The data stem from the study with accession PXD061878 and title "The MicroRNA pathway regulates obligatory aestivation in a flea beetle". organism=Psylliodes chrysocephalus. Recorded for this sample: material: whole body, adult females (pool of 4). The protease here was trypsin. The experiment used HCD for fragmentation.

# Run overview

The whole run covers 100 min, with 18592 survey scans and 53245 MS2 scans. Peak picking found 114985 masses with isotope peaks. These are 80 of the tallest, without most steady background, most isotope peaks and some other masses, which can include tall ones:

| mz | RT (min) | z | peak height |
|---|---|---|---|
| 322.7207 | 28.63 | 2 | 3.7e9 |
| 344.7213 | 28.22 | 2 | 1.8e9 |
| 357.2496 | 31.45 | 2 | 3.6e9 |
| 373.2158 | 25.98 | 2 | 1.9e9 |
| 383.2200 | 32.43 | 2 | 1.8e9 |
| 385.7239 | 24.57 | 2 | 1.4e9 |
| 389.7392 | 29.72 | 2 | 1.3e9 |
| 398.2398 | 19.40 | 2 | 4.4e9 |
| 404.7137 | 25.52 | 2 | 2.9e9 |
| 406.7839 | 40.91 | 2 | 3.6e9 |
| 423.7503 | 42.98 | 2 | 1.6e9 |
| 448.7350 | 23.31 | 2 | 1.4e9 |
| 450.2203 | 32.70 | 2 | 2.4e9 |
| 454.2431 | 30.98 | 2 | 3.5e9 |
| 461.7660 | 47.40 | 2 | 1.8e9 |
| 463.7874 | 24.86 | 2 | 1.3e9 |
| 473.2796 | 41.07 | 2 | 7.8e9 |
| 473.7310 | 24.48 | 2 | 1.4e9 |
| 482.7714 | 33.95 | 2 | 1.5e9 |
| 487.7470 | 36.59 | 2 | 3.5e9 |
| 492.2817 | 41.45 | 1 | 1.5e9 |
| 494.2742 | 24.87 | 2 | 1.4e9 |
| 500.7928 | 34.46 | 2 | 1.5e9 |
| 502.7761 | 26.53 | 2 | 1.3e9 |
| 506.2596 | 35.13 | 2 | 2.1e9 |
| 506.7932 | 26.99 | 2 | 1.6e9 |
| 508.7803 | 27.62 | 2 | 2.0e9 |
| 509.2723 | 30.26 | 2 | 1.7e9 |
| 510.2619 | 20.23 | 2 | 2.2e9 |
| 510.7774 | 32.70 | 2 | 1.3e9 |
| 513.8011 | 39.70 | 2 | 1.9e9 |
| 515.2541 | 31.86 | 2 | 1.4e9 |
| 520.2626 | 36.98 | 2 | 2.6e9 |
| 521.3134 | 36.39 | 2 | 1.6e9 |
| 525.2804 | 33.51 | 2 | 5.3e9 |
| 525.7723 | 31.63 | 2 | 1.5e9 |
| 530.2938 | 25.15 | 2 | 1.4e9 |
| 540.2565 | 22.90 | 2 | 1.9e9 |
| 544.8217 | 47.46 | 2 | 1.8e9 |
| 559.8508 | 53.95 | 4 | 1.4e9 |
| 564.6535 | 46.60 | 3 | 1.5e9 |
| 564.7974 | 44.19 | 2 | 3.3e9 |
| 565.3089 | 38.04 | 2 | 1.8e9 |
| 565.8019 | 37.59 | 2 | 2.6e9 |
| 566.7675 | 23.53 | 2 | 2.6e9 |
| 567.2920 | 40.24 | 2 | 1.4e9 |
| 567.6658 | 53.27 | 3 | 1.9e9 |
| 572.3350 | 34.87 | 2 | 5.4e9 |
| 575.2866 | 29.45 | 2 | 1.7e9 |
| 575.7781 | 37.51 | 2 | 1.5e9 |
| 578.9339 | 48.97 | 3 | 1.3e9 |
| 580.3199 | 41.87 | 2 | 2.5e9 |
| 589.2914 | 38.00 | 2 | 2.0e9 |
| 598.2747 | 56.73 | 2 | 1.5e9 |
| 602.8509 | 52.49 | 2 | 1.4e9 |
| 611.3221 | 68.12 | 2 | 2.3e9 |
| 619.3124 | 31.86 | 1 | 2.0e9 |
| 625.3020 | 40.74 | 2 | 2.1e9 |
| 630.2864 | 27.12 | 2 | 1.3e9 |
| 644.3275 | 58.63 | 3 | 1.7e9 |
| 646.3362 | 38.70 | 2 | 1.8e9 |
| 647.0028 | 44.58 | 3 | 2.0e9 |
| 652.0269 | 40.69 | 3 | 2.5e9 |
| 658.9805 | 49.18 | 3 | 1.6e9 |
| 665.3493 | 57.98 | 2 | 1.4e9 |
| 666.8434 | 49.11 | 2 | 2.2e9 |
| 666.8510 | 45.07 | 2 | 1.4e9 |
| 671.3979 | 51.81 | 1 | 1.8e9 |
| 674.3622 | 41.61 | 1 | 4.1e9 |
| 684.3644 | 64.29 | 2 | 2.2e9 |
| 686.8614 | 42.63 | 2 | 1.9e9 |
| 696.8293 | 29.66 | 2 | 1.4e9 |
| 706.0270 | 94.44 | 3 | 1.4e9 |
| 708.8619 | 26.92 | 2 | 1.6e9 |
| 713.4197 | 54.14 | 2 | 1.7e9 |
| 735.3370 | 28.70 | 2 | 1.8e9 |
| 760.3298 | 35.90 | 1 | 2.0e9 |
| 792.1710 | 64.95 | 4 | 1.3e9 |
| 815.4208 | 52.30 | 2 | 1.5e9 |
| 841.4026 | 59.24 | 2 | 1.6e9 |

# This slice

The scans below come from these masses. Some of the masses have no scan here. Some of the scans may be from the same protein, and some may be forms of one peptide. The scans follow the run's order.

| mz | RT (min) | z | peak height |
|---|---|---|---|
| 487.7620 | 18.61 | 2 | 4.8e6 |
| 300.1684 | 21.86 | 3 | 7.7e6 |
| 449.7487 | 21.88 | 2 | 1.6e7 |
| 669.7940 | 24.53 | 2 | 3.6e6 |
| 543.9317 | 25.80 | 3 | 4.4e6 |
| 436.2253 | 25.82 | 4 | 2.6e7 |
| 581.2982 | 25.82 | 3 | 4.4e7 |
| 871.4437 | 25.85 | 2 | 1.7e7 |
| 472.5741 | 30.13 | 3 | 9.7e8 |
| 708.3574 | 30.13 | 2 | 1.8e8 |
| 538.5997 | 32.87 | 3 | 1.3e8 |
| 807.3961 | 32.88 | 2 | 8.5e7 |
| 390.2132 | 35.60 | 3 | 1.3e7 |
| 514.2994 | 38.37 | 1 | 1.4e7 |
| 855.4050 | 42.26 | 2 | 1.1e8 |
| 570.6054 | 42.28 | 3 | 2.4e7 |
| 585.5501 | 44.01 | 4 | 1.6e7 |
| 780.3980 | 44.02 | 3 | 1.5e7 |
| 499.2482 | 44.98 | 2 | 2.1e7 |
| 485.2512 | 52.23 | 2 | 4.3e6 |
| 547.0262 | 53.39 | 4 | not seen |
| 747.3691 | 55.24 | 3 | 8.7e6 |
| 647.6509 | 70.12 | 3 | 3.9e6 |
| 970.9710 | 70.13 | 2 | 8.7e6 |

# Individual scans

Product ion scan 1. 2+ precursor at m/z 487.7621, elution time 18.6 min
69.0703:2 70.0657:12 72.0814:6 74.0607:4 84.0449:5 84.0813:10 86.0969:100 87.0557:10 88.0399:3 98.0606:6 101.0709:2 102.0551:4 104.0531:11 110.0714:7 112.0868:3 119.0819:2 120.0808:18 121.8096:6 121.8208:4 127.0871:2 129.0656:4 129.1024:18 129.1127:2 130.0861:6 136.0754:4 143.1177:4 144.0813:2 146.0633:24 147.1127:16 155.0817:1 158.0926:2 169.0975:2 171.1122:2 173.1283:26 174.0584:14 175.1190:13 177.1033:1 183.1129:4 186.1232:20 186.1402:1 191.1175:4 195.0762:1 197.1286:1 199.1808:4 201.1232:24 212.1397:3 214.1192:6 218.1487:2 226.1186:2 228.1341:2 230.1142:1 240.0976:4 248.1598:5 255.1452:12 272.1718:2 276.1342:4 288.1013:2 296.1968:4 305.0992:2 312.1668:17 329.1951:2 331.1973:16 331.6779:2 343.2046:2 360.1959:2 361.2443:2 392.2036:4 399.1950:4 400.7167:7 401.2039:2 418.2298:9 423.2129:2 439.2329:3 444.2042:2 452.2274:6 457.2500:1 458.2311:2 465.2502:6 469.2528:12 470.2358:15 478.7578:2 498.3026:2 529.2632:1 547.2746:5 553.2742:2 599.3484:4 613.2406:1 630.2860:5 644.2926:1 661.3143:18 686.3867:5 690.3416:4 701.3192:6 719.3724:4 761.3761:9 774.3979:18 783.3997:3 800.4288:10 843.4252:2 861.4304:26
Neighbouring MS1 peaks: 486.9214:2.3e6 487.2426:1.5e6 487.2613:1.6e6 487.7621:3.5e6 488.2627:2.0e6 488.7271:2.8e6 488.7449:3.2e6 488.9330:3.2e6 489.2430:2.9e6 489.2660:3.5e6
Best match: ISLNESPSK, probability 0.99
Protein: Myofilin (PSYICH_LOCUS15409, A0A9P0D7X3)
Identified fragments: 86.10 = immonium L/I, 861.43 = y8, 173.13 = a2, 201.12 = b2, 774.40 = y7, 661.31 = y6, 129.10 = y1-18, 147.11 = y1, 331.20 = y3, 70.07 = immonium P, 84.08 = immonium K-17, 87.06 = immonium N, 418.23 = y4, 130.09 = y1-17, 84.04 = immonium E-18, 547.27 = y5, 296.20 = b3-18, 183.11 = b2-18, 102.06 = immonium E, 228.13 = internal-LN, 401.20 = y4-17, 478.76 = parent-18^2, 843.43 = y8-18, 529.26 = y5-18, 644.29 = y6-17

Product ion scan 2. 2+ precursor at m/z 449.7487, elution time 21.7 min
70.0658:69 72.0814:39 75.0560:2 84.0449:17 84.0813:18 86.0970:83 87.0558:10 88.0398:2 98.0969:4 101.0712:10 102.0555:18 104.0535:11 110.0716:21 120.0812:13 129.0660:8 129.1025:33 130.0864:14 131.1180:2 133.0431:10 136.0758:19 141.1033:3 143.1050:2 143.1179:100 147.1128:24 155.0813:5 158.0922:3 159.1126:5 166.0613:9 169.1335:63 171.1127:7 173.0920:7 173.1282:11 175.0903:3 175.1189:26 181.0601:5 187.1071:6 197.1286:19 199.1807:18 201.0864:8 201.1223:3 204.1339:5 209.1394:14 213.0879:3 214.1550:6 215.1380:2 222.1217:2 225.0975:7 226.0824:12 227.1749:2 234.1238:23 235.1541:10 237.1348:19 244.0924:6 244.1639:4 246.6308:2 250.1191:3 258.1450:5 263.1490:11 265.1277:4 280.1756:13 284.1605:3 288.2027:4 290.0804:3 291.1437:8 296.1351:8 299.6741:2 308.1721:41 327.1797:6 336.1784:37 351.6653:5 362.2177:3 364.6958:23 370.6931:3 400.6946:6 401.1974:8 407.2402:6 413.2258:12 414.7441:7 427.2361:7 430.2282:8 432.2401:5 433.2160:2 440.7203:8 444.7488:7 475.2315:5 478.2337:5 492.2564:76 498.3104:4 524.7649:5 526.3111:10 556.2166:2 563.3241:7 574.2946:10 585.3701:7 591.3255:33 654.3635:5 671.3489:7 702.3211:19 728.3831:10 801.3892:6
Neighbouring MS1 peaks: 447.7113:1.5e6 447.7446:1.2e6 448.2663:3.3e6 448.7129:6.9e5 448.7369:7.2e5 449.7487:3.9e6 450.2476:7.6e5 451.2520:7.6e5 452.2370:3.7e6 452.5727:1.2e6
Best match: (+57.02)-IHVPGYR, probability 0.60
Protein: Myofilin (PSYICH_LOCUS15409, A0A9P0D7X3), if the peptide is right
Identified fragments: 143.12 = a1, 86.10 = immonium L/I, 492.26 = y4, 70.07 = immonium P, 169.13 = internal-VP-28, 308.17 = b2, 72.08 = immonium V, 591.33 = y5, 175.12 = y1, 364.70 = y6^2, 110.07 = immonium H, 136.08 = immonium Y, 197.13 = internal-VP, 237.13 = internal-HV, 209.14 = internal-HV-28, 280.18 = a2, 728.38 = y6, 574.29 = y5-17, 171.11 = b1, 407.24 = b3, 475.23 = y4-17, 155.08 = internal-PG, 158.09 = y1-17, 246.63 = y4^2

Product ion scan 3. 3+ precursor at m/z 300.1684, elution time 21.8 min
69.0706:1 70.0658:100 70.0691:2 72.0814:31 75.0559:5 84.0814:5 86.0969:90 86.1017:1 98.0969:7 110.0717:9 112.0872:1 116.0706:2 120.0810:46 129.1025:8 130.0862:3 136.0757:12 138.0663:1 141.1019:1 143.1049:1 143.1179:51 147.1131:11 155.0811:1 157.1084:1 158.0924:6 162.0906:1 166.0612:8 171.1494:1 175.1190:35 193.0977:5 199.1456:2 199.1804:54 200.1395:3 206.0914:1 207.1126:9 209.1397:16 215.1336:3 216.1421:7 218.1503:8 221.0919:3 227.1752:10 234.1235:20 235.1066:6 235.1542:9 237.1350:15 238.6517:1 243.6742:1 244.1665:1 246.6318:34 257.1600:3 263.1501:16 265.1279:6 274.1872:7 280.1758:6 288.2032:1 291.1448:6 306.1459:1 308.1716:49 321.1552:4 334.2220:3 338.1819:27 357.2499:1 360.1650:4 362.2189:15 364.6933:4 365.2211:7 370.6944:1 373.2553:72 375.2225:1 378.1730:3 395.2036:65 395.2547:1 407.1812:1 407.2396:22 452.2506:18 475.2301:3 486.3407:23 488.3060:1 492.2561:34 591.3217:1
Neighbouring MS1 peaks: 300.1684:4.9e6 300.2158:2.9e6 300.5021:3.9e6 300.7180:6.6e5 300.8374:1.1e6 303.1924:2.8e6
Best match: (+57.02)-IHVPGYR, probability 0.80
Protein: Myofilin (PSYICH_LOCUS15409, A0A9P0D7X3), if the peptide is right
Identified fragments: 70.07 = immonium P, 86.10 = immonium L/I, 395.20 = y3, 143.12 = a1, 308.17 = b2, 175.12 = y1, 492.26 = y4, 246.63 = y4^2, 72.08 = immonium V, 338.18 = y2, 407.24 = b3, 209.14 = internal-HV-28, 237.14 = internal-HV, 136.08 = immonium Y, 110.07 = immonium H, 280.18 = a2, 158.09 = y1-17, 193.10 = internal-GY-28, 364.69 = y6^2, 321.16 = y2-17, 475.23 = y4-17, 221.09 = internal-GY, 378.17 = y3-17, 155.08 = internal-PG, 112.09 = immonium R-17, 157.11 = y1-18, 591.32 = y5

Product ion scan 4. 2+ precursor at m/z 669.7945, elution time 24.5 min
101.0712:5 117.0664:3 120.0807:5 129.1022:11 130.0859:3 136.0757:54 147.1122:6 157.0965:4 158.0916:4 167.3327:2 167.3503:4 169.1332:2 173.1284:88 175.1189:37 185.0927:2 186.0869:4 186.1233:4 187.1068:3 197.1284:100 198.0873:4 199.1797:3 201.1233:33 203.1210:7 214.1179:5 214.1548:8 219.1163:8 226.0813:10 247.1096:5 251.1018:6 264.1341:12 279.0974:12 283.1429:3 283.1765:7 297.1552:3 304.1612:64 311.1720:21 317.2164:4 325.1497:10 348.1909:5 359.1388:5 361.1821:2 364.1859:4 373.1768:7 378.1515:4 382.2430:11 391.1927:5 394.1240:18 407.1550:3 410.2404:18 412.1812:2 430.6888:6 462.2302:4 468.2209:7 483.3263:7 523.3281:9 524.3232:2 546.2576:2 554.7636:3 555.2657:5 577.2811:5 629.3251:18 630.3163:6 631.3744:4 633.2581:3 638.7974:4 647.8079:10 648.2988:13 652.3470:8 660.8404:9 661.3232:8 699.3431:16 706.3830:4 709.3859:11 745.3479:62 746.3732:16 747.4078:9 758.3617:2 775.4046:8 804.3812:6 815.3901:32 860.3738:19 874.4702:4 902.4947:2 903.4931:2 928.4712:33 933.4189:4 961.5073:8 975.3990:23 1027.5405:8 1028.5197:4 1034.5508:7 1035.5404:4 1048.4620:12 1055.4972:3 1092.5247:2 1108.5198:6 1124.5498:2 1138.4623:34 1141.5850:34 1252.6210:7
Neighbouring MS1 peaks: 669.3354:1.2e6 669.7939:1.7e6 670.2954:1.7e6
Best match: SIYDDPS(+27.99)AASER, probability 0.85
Protein: Myofilin (PSYICH_LOCUS15409, A0A9P0D7X3)
Identified fragments: 173.13 = a2, 304.16 = y2, 745.35 = y7, 136.08 = immonium Y, 175.12 = y1, 1138.46 = y10, 201.12 = b2, 975.40 = y9, 860.37 = y8, 394.12 = internal-YDD, 648.30 = y6, 373.18 = y7^2, 430.69 = y8^2, 391.19 = y3, 462.23 = y4, 364.19 = b3, 158.09 = y1-17

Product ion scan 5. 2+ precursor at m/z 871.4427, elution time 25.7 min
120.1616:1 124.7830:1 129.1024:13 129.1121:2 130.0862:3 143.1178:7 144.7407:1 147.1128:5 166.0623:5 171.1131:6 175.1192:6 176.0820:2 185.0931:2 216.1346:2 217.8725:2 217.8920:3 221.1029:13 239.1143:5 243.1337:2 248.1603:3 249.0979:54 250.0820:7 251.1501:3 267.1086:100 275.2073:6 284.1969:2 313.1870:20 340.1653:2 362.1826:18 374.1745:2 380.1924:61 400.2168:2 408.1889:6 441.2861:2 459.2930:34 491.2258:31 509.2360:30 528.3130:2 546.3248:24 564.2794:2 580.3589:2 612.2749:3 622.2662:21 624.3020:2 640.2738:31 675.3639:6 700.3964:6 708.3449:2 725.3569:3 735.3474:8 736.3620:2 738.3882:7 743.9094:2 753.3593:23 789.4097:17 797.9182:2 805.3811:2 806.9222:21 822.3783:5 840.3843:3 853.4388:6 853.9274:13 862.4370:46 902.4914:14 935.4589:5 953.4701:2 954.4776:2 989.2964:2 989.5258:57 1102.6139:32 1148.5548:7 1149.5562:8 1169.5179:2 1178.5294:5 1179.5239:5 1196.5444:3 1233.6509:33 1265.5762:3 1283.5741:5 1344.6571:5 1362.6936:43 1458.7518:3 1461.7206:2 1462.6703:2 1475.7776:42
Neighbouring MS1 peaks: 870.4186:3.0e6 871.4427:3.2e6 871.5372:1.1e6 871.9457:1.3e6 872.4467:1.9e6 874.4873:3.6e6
Best match: EHLEMISLNESPSKK, probability 0.99
Protein: Myofilin (PSYICH_LOCUS15409, A0A9P0D7X3)
Identified fragments: 267.11 = b2, 380.19 = b3, 989.53 = y9, 249.10 = b2-18, 862.44 = parent-18^2, 1362.69 = y12, 1475.78 = y13, 459.29 = y4, 1233.65 = y11, 1102.61 = y10, 491.23 = b4-18, 640.27 = b5, 509.24 = b4, 546.32 = y5, 753.36 = b6, 622.27 = b5-18, 806.92 = y14^2, 313.19 = internal-PSK, 362.18 = b3-18, 789.41 = y7, 902.49 = y8, 129.10 = y1-18, 735.35 = b6-18, 738.39 = y13^2, 275.21 = y2, 675.36 = y6, 822.38 = b7-18, 147.11 = y1, 935.46 = b8-18, 1179.52 = b10-17, 239.11 = a2, 251.15 = internal-HL, 840.38 = b7, 130.09 = y1-17, 1265.58 = b11-18, 1458.75 = y13-17, 243.13 = internal-LE, 374.17 = internal-LEM, 954.48 = b8 M+1, 953.47 = b8, 216.13 = internal-SK, 441.29 = y4-18, 528.31 = y5-18, 185.09 = internal-SP, 400.22 = internal-SPSK, 797.92 = y14-18^2

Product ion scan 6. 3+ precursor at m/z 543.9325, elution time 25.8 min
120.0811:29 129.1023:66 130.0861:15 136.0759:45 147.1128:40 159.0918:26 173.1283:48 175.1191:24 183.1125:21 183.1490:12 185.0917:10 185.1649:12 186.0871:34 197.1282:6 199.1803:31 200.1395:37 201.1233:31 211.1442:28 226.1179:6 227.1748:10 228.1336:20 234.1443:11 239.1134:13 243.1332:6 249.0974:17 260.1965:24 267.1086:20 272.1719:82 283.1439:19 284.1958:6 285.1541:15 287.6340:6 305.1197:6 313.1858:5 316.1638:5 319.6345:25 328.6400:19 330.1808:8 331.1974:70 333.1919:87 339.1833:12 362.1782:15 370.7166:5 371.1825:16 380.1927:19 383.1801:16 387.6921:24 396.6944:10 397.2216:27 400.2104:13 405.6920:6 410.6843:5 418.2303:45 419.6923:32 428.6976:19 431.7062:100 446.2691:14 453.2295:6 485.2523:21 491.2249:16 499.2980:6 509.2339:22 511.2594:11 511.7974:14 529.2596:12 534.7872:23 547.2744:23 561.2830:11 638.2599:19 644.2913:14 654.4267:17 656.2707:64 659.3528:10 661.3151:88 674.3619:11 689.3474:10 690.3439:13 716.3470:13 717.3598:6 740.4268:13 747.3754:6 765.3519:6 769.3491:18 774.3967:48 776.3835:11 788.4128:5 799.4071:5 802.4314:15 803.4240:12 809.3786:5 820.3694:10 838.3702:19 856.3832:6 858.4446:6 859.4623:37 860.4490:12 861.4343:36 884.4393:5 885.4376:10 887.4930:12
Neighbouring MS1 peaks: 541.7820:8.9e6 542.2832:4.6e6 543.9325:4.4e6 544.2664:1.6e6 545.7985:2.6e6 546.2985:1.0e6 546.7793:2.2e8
Compared with scan 5, this peptide measures about 112.10 Da lighter. The peaks in common include that scan's b2, b3, b4 and y1.
Best match: EHLEM(+15.99)ISLNESPSK, probability 0.99
Protein: Myofilin (PSYICH_LOCUS15409, A0A9P0D7X3)
Identified fragments: 661.32 = y6, 331.20 = y3, 129.10 = y1-18, 656.27 = b5, 774.40 = y7, 418.23 = y4, 147.11 = y1, 861.43 = y8, 419.69 = b7-18^2, 319.63 = b5-18^2, 547.27 = y5, 509.23 = b4, 267.11 = b2, 638.26 = b5-18, 838.37 = b7-18, 380.19 = b3, 428.70 = b7^2, 328.64 = b5^2, 769.35 = b6, 249.10 = b2-18, 491.22 = b4-18, 130.09 = y1-17, 362.18 = b3-18, 644.29 = y6-17, 239.11 = a2, 529.26 = y5-18, 234.14 = y2, 561.28 = y10^2, 856.38 = b7, 313.19 = y3-18

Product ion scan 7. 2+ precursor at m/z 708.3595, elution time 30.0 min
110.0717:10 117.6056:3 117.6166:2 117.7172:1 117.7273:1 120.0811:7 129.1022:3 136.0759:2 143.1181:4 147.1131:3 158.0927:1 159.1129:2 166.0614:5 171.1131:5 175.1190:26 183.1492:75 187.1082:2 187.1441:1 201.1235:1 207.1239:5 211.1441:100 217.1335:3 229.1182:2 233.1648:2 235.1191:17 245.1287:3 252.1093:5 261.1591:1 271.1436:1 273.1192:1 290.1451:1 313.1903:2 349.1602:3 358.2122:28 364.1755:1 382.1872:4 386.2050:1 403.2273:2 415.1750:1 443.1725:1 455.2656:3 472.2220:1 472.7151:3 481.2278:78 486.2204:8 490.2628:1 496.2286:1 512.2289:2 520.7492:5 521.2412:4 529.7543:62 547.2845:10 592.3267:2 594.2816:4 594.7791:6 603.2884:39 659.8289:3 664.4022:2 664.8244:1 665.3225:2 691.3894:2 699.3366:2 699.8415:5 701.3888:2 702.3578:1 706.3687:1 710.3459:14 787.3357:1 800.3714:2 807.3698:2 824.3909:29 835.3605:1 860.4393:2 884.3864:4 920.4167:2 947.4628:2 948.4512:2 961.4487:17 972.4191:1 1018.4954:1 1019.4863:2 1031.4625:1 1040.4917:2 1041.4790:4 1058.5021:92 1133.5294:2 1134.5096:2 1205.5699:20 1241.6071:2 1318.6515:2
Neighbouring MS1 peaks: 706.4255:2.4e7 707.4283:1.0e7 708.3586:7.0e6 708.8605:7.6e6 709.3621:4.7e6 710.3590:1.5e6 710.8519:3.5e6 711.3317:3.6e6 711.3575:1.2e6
Best match: PIFPHNYGSLDR, probability 0.99
Protein: Myofilin (PSYICH_LOCUS15409, A0A9P0D7X3)
Identified fragments: 211.14 = b2, 1058.50 = y9, 481.23 = y8^2, 183.15 = a2, 529.75 = y9^2, 603.29 = y10^2, 824.39 = y7, 358.21 = b3, 175.12 = y1, 1205.57 = y10, 235.12 = internal-PH, 961.45 = y8, 710.35 = y6, 110.07 = immonium H, 547.28 = y5, 120.08 = immonium F, 594.78 = y10-17^2, 699.84 = parent-17^2, 520.75 = y9-18^2, 252.11 = internal-HN, 207.12 = internal-PH-28, 594.28 = y10-18^2, 521.24 = y9-17^2, 1041.48 = y9-17, 382.19 = internal-FPH, 349.16 = internal-PHN, 659.83 = y11^2, 217.13 = internal-FP-28, 245.13 = internal-FP, 455.27 = b4, 472.72 = y8-17^2, 807.37 = y7-17, 512.23 = internal-PHNY, 592.33 = b5, 136.08 = immonium Y, 403.23 = y3, 1040.49 = y9-18, 1318.65 = y11, 233.16 = internal-IF-28, 229.12 = internal-LD, 201.12 = internal-SL, 273.12 = y2-17, 490.26 = y4, 261.16 = internal-IF, 158.09 = y1-17, 496.23 = internal-FPHN, 290.15 = y2, 472.22 = y8-18^2, 415.18 = internal-HNY, 706.37 = b6, 386.21 = y3-17

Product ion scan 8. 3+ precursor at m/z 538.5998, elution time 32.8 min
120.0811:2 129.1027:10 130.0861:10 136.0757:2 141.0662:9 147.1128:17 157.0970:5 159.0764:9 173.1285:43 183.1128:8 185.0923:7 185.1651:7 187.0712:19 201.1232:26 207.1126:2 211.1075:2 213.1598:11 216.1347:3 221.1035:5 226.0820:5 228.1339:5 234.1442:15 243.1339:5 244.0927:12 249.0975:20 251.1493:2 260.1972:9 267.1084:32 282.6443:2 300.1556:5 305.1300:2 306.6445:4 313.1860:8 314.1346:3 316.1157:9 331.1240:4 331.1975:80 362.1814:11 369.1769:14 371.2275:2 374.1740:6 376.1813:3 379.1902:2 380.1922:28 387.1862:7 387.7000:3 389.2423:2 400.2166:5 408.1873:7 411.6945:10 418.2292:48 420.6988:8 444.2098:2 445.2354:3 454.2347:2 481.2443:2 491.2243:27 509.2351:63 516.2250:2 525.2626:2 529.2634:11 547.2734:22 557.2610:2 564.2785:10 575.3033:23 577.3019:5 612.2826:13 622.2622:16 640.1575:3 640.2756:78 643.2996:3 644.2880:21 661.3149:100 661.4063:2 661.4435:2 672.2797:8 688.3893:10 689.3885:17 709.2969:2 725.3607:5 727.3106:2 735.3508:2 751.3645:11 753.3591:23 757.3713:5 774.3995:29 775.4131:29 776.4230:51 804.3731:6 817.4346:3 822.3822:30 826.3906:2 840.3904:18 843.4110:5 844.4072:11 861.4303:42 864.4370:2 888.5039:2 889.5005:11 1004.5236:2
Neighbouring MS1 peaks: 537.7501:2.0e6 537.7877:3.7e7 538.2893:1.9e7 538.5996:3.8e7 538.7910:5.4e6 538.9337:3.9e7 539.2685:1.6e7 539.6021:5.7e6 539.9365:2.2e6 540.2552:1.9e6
Compared with scan 6, the neutral mass is about 16.00 Da lighter. Recurring here: scan 6's y1, y2, y3, y4, y5, y6, y7 and y8. Moved by the same mass, divided by the ion's charge: scan 6's b5 to 640.28, b6 to 753.36, b7 to 840.39, b7^2 to 420.70.
Best match: EHLEMISLNESPSK, probability 0.99
Protein: Myofilin (PSYICH_LOCUS15409, A0A9P0D7X3)
Identified fragments: 661.31 = y6, 331.20 = y3, 640.28 = b5, 509.24 = b4, 418.23 = y4, 173.13 = internal-IS-28, 861.43 = y8, 267.11 = b2, 822.38 = b7-18, 774.40 = y7, 380.19 = b3, 491.22 = b4-18, 201.12 = internal-IS, 753.36 = b6, 547.27 = y5, 644.29 = y6-17, 249.10 = b2-18, 840.39 = b7, 147.11 = y1, 622.26 = b5-18, 234.14 = y2, 612.28 = a5, 244.09 = internal-NE, 362.18 = b3-18, 844.41 = y8-17, 529.26 = y5-18, 129.10 = y1-18, 130.09 = y1-17, 411.69 = b7-18^2, 313.19 = y3-18, 420.70 = b7^2, 183.11 = internal-IS-18, 185.09 = internal-SP, 374.17 = internal-LEM, 400.22 = y4-18, 757.37 = y7-17, 228.13 = internal-LN, 725.36 = a6, 226.08 = internal-NE-18, 243.13 = internal-LE, 157.10 = y3-18^2, 331.12 = internal-NES, 387.70 = y7^2, 314.13 = internal-ESP, 216.13 = y2-18, 643.30 = y6-18, 251.15 = internal-HL, 735.35 = b6-18, 379.19 = y7-17^2, 444.21 = internal-SLNE, 525.26 = b9-18^2
Likely interfering peptide: ADISIGEEIK, charge 2, m/z 537.79; its peaks: 187.07 = b2, 260.20 = y2, 300.16 = b3, 387.19 = b4, 389.24 = y3, 575.30 = y5, 688.39 = y6, 888.50 = y8

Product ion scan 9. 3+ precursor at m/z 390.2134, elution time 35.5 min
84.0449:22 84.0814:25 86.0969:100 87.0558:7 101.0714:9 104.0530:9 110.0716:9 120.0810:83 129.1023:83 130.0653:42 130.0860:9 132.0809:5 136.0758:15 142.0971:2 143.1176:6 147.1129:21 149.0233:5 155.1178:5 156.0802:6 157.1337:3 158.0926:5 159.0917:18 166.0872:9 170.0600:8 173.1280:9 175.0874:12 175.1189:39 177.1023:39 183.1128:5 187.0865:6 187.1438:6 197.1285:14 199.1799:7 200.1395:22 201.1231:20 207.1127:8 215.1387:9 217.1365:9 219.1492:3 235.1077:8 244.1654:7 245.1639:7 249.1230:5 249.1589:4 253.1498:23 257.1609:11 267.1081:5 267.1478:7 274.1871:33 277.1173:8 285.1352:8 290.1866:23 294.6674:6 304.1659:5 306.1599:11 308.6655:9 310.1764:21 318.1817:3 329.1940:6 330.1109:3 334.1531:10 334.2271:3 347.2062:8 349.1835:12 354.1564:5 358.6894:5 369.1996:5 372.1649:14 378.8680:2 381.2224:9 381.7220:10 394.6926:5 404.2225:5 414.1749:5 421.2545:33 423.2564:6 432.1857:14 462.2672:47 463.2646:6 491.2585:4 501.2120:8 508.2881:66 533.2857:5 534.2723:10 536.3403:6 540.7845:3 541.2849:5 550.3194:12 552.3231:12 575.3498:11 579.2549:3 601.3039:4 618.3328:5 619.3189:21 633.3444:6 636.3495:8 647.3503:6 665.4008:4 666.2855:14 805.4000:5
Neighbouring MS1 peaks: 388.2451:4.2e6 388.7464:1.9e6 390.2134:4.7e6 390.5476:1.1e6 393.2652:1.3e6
Best match: AKFWQSFVR, probability 0.99
Protein: Myofilin (PSYICH_LOCUS15409, A0A9P0D7X3)
Identified fragments: 120.08 = immonium F, 508.29 = y4, 175.12 = y1, 421.25 = y3, 274.19 = y2, 84.08 = immonium K-17, 84.04 = immonium Q-17, 200.14 = b2, 619.32 = y5-17, 159.09 = immonium W, 257.16 = y2-17, 101.07 = immonium Q, 347.21 = b3, 636.35 = y5, 267.15 = b4^2, 329.19 = b3-18, 618.33 = y5-18, 404.22 = y3-17, 158.09 = y1-17, 183.11 = b2-17, 533.29 = b4, 805.40 = y6-17, 491.26 = y4-17, 540.78 = y8-17^2

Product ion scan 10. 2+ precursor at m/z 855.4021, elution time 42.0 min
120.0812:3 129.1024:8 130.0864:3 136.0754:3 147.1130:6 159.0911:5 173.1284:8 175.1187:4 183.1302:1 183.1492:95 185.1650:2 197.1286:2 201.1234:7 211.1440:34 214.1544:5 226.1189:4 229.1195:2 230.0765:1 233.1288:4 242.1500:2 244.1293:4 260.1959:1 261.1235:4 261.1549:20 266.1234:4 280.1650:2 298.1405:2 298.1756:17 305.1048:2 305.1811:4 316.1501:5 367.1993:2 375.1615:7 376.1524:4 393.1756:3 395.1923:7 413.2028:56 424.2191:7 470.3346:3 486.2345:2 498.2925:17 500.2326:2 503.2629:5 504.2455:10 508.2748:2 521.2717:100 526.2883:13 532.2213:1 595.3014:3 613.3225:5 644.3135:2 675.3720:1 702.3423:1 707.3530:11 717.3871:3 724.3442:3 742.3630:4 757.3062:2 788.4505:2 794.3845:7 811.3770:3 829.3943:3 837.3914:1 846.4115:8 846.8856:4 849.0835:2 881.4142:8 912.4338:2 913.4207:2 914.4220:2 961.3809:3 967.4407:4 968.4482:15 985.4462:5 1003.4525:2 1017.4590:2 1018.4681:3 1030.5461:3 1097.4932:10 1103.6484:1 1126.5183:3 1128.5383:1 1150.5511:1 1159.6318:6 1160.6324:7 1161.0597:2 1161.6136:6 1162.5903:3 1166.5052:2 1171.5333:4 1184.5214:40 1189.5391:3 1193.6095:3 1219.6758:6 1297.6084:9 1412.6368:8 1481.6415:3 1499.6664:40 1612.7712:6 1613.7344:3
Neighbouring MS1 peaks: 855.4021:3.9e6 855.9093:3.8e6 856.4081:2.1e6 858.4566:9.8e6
Best match: PISDISESSSWPYNK, probability 0.99
Protein: Myofilin (PSYICH_LOCUS15409, A0A9P0D7X3)
Identified fragments: 521.27 = y4, 183.15 = a2, 413.20 = b4, 1184.52 = y10, 1499.67 = y13, 211.14 = b2, 261.15 = y2, 298.18 = b3, 498.29 = a5, 968.45 = y8, 526.29 = b5, 707.35 = y5, 504.25 = y4-17, 1097.49 = y9, 1297.61 = y11, 173.13 = internal-IS-28, 1412.64 = y12, 129.10 = y1-18, 881.41 = y7, 201.12 = internal-IS, 395.19 = b4-18, 424.22 = y3, 794.38 = y6, 147.11 = y1, 985.45 = b10-18, 316.15 = internal-ISD, 159.09 = immonium W, 503.26 = y4-18, 613.32 = b6, 742.36 = b7, 261.12 = internal-PY, 846.89 = parent-17^2, 233.13 = internal-PY-28, 244.13 = y2-17, 1171.53 = b11-18, 130.09 = y1-17, 811.38 = b8-18, 829.39 = b8, 136.08 = immonium Y, 1189.54 = b11, 1166.51 = y10-18, 280.17 = b3-18, 1003.45 = b10, 229.12 = internal-DI, 508.27 = b5-18, 298.14 = internal-ISD-18

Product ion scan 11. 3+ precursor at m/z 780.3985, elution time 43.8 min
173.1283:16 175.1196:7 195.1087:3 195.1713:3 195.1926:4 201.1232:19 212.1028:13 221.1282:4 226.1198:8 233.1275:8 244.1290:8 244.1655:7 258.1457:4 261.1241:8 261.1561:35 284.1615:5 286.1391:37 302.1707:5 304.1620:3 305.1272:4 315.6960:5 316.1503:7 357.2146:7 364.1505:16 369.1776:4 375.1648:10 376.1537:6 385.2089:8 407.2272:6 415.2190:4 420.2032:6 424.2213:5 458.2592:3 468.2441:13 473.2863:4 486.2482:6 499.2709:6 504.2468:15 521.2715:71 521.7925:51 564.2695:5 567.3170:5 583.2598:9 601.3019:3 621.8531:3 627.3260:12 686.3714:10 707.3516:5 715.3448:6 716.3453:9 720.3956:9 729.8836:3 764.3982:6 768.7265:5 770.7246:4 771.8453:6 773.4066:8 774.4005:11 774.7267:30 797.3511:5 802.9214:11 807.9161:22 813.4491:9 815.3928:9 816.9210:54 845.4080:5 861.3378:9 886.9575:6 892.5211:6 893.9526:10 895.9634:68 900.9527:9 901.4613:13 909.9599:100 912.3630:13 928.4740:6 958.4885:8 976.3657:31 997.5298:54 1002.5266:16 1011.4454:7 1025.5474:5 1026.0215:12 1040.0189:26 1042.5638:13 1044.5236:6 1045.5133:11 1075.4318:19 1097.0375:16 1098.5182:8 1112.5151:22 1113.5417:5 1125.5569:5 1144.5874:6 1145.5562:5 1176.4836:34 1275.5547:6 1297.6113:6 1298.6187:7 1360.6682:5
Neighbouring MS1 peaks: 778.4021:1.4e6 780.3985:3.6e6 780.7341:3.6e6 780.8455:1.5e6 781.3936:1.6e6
Relative to scan 10, this peptide measures about 629.38 Da heavier. Recurring here: that scan's y2, y3, y4, y5 and y11.
Best match: RGIFRPISDISESSSWPYNK, probability 0.99
Protein: Myofilin (PSYICH_LOCUS15409, A0A9P0D7X3)
Identified fragments: 909.96 = b16^2, 521.27 = y4, 816.92 = b15^2, 521.79 = b9^2, 261.16 = y2, 774.73 = parent-17^3, 1040.02 = b18^2, 807.92 = b15-18^2, 201.12 = internal-IS, 173.13 = internal-IS-28, 1097.04 = b19^2, 504.25 = y4-17, 901.46 = b16-18^2 M+1, 774.40 = parent-18^3, 686.37 = b12^2, 375.16 = internal-PYN, 900.95 = b16-18^2, 233.13 = internal-PY-28, 244.13 = y2-17, 261.12 = internal-PY, 773.41 = b14^2, 958.49 = b17^2, 316.15 = internal-ISD, 1298.62 = y11 M+1, 764.40 = b14-18^2, 1297.61 = y11, 424.22 = y3, 707.35 = y5, 315.70 = b5^2, 1025.55 = b9-17, 729.88 = b13^2, 621.85 = b11^2
Likely interfering peptide: VGEVTVDMM(+15.99)YGGMR, charge 2, m/z 780.85; its peaks: 175.12 = y1, 286.14 = b3, 385.21 = b4, 420.20 = y4, 861.34 = y7, 976.37 = y8, 1075.43 = y9, 1176.48 = y10, 1275.55 = y11

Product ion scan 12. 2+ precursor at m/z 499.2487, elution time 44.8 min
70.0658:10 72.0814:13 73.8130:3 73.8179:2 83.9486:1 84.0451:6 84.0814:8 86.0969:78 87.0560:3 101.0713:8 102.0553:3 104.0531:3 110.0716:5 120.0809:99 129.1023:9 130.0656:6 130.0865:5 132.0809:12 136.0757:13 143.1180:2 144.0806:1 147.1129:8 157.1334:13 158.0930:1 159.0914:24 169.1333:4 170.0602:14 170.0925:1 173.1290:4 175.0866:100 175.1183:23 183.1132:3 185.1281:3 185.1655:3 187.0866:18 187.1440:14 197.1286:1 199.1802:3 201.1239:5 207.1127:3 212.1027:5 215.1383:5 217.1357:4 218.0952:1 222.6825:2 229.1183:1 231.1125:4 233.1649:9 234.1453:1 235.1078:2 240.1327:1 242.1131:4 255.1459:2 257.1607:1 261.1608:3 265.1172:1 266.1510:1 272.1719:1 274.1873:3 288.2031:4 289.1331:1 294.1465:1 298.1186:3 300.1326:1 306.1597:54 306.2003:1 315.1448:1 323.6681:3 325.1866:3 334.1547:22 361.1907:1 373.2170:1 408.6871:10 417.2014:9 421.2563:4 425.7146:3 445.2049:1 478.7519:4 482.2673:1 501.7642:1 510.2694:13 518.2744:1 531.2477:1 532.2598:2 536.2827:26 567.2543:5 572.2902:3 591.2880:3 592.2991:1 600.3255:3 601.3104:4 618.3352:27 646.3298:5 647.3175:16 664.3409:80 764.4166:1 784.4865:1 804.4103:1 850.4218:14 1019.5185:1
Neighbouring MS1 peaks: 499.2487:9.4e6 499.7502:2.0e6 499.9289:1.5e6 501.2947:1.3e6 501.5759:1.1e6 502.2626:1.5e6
Against scan 9, the neutral mass is about 171.14 Da lighter. Recurring here: scan 9's y1, y2 and y3.
Best match: FWQS(+27.99)FVR, probability 0.90
Protein: Myofilin (PSYICH_LOCUS15409, A0A9P0D7X3)
Identified fragments: 120.08 = immonium F, 664.34 = y5, 306.16 = a2, 536.28 = y4, 159.09 = immonium W, 175.12 = y1, 334.15 = b2, 647.32 = y5-17, 850.42 = y6, 72.08 = immonium V, 417.20 = y6-17^2, 101.07 = immonium Q, 84.05 = immonium Q-17, 646.33 = y5-18, 421.26 = y3, 425.71 = y6^2, 274.19 = y2, 323.67 = y5-18^2, 315.14 = internal-WQ, 257.16 = y2-17, 518.27 = y4-18, 158.09 = y1-17

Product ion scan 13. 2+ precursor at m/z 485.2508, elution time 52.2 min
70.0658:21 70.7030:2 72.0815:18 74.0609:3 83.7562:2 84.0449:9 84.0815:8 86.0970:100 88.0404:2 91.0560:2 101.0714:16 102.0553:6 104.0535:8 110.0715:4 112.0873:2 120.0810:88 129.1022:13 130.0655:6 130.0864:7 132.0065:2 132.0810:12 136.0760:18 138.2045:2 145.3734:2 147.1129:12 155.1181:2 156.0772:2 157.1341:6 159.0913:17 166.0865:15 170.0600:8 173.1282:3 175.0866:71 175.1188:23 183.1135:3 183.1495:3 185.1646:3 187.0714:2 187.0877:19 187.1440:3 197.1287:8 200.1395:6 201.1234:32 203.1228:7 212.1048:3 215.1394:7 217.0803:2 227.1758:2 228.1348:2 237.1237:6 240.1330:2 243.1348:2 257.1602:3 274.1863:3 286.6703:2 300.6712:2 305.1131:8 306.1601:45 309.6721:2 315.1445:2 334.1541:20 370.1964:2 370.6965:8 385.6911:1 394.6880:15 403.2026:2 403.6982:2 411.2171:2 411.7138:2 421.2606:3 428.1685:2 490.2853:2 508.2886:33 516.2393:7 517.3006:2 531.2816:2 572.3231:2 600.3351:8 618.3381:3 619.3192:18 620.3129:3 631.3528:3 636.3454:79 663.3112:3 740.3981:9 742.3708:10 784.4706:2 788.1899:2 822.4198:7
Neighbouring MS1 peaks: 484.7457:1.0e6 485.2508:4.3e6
Against scan 12, this peptide measures about 28.00 Da lighter. Shared peaks include scan 12's b2, y1, y2 and y3. Shifted by that mass, divided by the ion's charge: that scan's y4 to 508.29, y5 to 636.35, y6 to 822.42, y6^2 to 411.71.
Best match: FWQSFVR, probability 0.99
Protein: Myofilin (PSYICH_LOCUS15409, A0A9P0D7X3)
Identified fragments: 120.08 = immonium F, 636.35 = y5, 306.16 = a2, 508.29 = y4, 175.12 = y1, 334.15 = b2, 72.08 = immonium V, 619.32 = y5-17, 159.09 = immonium W, 101.07 = immonium Q, 84.04 = immonium Q-17, 822.42 = y6, 618.34 = y5-18, 257.16 = y2-17, 274.19 = y2, 421.26 = y3, 403.20 = y6-17^2, 411.71 = y6^2, 490.29 = y4-18, 309.67 = y5-18^2, 112.09 = immonium R-17

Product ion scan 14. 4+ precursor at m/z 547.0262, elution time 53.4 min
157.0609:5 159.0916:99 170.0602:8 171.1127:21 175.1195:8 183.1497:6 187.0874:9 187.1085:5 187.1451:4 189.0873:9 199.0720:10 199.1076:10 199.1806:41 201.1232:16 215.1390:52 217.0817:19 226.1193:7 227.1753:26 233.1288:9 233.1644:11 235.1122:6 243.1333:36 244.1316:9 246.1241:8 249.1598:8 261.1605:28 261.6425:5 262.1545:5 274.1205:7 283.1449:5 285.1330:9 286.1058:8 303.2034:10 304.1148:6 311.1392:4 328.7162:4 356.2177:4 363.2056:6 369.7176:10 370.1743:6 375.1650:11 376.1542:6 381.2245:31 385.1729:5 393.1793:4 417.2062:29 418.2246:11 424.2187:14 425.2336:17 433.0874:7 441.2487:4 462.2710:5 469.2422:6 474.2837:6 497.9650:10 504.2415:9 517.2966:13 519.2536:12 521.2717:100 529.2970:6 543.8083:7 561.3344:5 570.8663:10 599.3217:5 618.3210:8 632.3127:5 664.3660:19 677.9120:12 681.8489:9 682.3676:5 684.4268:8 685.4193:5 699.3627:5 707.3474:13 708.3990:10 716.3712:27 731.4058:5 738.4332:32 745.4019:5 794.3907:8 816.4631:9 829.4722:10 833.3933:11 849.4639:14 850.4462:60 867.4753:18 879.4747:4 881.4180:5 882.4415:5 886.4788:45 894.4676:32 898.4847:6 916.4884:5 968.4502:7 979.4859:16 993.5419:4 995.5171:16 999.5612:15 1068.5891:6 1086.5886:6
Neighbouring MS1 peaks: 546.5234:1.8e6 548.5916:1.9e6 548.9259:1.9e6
Best match: GIFRPISDISESSSWPYNK picked at isotope +2, probability 0.99
Protein: Myofilin (PSYICH_LOCUS15409, A0A9P0D7X3)
Identified fragments: 521.27 = y4, 159.09 = immonium W, 886.48 = b8, 261.16 = y2, 171.11 = b2, 999.56 = b9, 424.22 = y3, 707.35 = y5, 375.17 = internal-PYN, 244.13 = y2-17, 504.24 = y4-17, 684.43 = b6, 286.11 = internal-SES-18, 794.39 = y6, 968.45 = y8, 543.81 = b10^2, 304.11 = internal-SES, 474.28 = b4, 1086.59 = b10, 1068.59 = b10-18, 881.42 = y7, 599.32 = b11-18^2

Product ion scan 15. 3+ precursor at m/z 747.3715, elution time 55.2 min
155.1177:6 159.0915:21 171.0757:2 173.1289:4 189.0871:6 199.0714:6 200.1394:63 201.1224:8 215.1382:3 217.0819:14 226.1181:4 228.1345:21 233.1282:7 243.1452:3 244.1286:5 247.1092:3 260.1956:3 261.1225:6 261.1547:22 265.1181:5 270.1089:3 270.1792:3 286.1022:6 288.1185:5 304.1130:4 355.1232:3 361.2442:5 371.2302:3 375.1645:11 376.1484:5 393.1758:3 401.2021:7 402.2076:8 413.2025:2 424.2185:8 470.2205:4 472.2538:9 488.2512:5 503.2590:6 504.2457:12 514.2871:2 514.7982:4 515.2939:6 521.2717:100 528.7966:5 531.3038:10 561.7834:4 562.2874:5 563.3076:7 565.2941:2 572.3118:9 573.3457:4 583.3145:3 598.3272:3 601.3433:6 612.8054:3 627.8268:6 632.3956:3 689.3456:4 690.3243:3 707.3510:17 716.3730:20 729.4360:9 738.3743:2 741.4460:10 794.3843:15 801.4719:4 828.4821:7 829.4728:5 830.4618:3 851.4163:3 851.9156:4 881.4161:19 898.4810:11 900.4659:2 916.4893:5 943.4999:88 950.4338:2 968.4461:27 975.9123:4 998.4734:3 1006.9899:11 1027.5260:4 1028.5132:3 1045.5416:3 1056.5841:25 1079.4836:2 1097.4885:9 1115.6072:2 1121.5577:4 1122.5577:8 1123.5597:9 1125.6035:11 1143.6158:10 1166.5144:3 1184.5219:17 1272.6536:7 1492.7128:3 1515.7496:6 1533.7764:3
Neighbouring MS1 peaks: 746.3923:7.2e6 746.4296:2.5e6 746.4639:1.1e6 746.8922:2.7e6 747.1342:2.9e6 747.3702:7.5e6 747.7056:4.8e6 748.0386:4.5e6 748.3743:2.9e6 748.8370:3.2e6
Relative to scan 11, the neutral mass is about 99.08 Da lighter. Recurring here: that scan's y2, y3, y4 and y5. Shifted by that mass, divided by the ion's charge: that scan's b9^2 to 472.25 (b8^2 here), b11^2 to 572.31 (b10^2 here).
Best match: (+57.02)-GIFRPISDISESSSWPYNK, probability 0.65
Protein: Myofilin (PSYICH_LOCUS15409, A0A9P0D7X3), if the peptide is right
Identified fragments: 521.27 = y4, 943.50 = b8, 200.14 = a2, 968.45 = y8, 1056.58 = b9, 261.15 = y2, 159.09 = immonium W, 228.13 = b2, 881.42 = y7, 707.35 = y5, 1184.52 = y10, 794.38 = y6, 217.08 = internal-SE, 504.25 = y4-17, 375.16 = internal-PYN, 1125.60 = b10-18, 1006.99 = y17^2, 1143.62 = b10, 741.45 = b6, 531.30 = b4, 472.25 = b8^2, 1097.49 = y9, 572.31 = b10^2, 424.22 = y3, 201.12 = internal-IS, 563.31 = b10-18^2, 1272.65 = b11, 233.13 = internal-PY-28, 1515.75 = b14-18, 261.12 = internal-PY, 199.07 = internal-SE-18, 189.09 = internal-SE-28, 503.26 = y4-18, 286.10 = internal-SES-18, 627.83 = b11-18^2, 244.13 = y2-17, 528.80 = b9^2, 851.92 = b15-17^2, 304.11 = internal-SES, 173.13 = internal-IS-28, 690.32 = y5-17, 851.42 = b15-18^2, 998.47 = y17-17^2, 1166.51 = y10-18, 243.15 = y2-18, 950.43 = y8-18, 413.20 = internal-PISD, 1079.48 = y9-18

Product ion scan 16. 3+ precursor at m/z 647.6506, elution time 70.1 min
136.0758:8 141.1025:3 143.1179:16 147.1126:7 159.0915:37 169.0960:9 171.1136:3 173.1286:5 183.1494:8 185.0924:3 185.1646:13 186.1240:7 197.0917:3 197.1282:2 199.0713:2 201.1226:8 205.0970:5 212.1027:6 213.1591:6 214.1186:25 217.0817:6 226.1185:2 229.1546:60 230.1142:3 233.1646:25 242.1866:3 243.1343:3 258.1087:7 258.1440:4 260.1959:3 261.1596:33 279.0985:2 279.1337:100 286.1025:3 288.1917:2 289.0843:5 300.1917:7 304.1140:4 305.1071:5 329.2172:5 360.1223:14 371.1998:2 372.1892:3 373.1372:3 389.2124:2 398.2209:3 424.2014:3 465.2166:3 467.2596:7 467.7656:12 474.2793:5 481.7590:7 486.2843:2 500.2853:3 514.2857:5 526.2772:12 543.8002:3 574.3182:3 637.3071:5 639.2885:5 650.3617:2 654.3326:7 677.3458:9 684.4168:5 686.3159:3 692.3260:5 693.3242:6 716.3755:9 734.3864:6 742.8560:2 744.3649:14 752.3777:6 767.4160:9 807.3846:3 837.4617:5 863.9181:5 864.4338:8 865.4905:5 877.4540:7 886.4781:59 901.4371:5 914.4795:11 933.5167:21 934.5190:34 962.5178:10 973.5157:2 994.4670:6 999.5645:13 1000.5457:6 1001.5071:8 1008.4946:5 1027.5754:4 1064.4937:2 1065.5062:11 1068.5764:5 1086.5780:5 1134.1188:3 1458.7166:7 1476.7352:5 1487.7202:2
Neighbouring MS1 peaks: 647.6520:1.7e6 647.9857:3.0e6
Best match: GIFRPISDISESSSWPY, probability 0.99
Protein: Myofilin (PSYICH_LOCUS15409, A0A9P0D7X3)
Identified fragments: 279.13 = y2, 886.48 = b8, 159.09 = immonium W, 143.12 = a2, 999.56 = b9, 136.08 = immonium Y, 1458.72 = b14-18, 684.42 = b6, 639.29 = y5, 1068.58 = b10-18, 1086.58 = b10, 1476.74 = b14, 474.28 = b4, 304.11 = internal-SES, 171.11 = b2, 543.80 = b10^2, 465.22 = y3, 286.10 = internal-SES-18, 500.29 = b9^2

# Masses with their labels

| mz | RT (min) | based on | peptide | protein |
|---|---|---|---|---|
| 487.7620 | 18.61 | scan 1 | ISLNESPSK | Myofilin (A0A9P0D7X3) |
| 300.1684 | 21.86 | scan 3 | (+57.02)-IHVPGYR (uncertain) | Myofilin (A0A9P0D7X3), if the peptide is right |
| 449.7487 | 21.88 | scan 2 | (+57.02)-IHVPGYR (uncertain) | Myofilin (A0A9P0D7X3), if the peptide is right |
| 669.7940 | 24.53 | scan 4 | SIYDDPS(+27.99)AASER | Myofilin (A0A9P0D7X3) |
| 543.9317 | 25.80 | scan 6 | EHLEM(+15.99)ISLNESPSK | Myofilin (A0A9P0D7X3) |
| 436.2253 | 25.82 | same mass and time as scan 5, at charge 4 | EHLEMISLNESPSKK | Myofilin (A0A9P0D7X3) |
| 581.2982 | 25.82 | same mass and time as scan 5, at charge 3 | EHLEMISLNESPSKK | Myofilin (A0A9P0D7X3) |
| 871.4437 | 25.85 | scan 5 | EHLEMISLNESPSKK | Myofilin (A0A9P0D7X3) |
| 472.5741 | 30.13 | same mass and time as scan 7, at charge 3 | PIFPHNYGSLDR | Myofilin (A0A9P0D7X3) |
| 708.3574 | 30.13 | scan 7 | PIFPHNYGSLDR | Myofilin (A0A9P0D7X3) |
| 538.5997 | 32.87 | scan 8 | EHLEMISLNESPSK | Myofilin (A0A9P0D7X3) |
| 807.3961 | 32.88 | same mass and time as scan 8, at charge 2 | EHLEMISLNESPSK | Myofilin (A0A9P0D7X3) |
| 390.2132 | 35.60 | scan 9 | AKFWQSFVR | Myofilin (A0A9P0D7X3) |
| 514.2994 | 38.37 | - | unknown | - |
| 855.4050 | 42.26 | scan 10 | PISDISESSSWPYNK | Myofilin (A0A9P0D7X3) |
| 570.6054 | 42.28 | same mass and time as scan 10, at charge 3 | PISDISESSSWPYNK | Myofilin (A0A9P0D7X3) |
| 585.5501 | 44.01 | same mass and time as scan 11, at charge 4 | RGIFRPISDISESSSWPYNK | Myofilin (A0A9P0D7X3) |
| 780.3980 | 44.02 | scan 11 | RGIFRPISDISESSSWPYNK | Myofilin (A0A9P0D7X3) |
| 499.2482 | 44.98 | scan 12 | FWQS(+27.99)FVR | Myofilin (A0A9P0D7X3) |
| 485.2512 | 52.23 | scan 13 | FWQSFVR | Myofilin (A0A9P0D7X3) |
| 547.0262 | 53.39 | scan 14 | GIFRPISDISESSSWPYNK picked at isotope +2 | Myofilin (A0A9P0D7X3) |
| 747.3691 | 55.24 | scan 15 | (+57.02)-GIFRPISDISESSSWPYNK (uncertain) | Myofilin (A0A9P0D7X3), if the peptide is right |
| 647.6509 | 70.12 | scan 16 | GIFRPISDISESSSWPY | Myofilin (A0A9P0D7X3) |
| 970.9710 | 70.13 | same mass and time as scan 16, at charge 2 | GIFRPISDISESSSWPY | Myofilin (A0A9P0D7X3) |

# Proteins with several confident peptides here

- Scans 1, 4, 5, 6, 7, 8, 9, 10, 11, 12, 13, 14 and 16: 11 peptides of Myofilin (PSYICH_LOCUS15409, A0A9P0D7X3). These scans cover residues 5-28, 46-77 and 99-110 of its 313 residues. Scans 2, 3 and 15 may belong here too.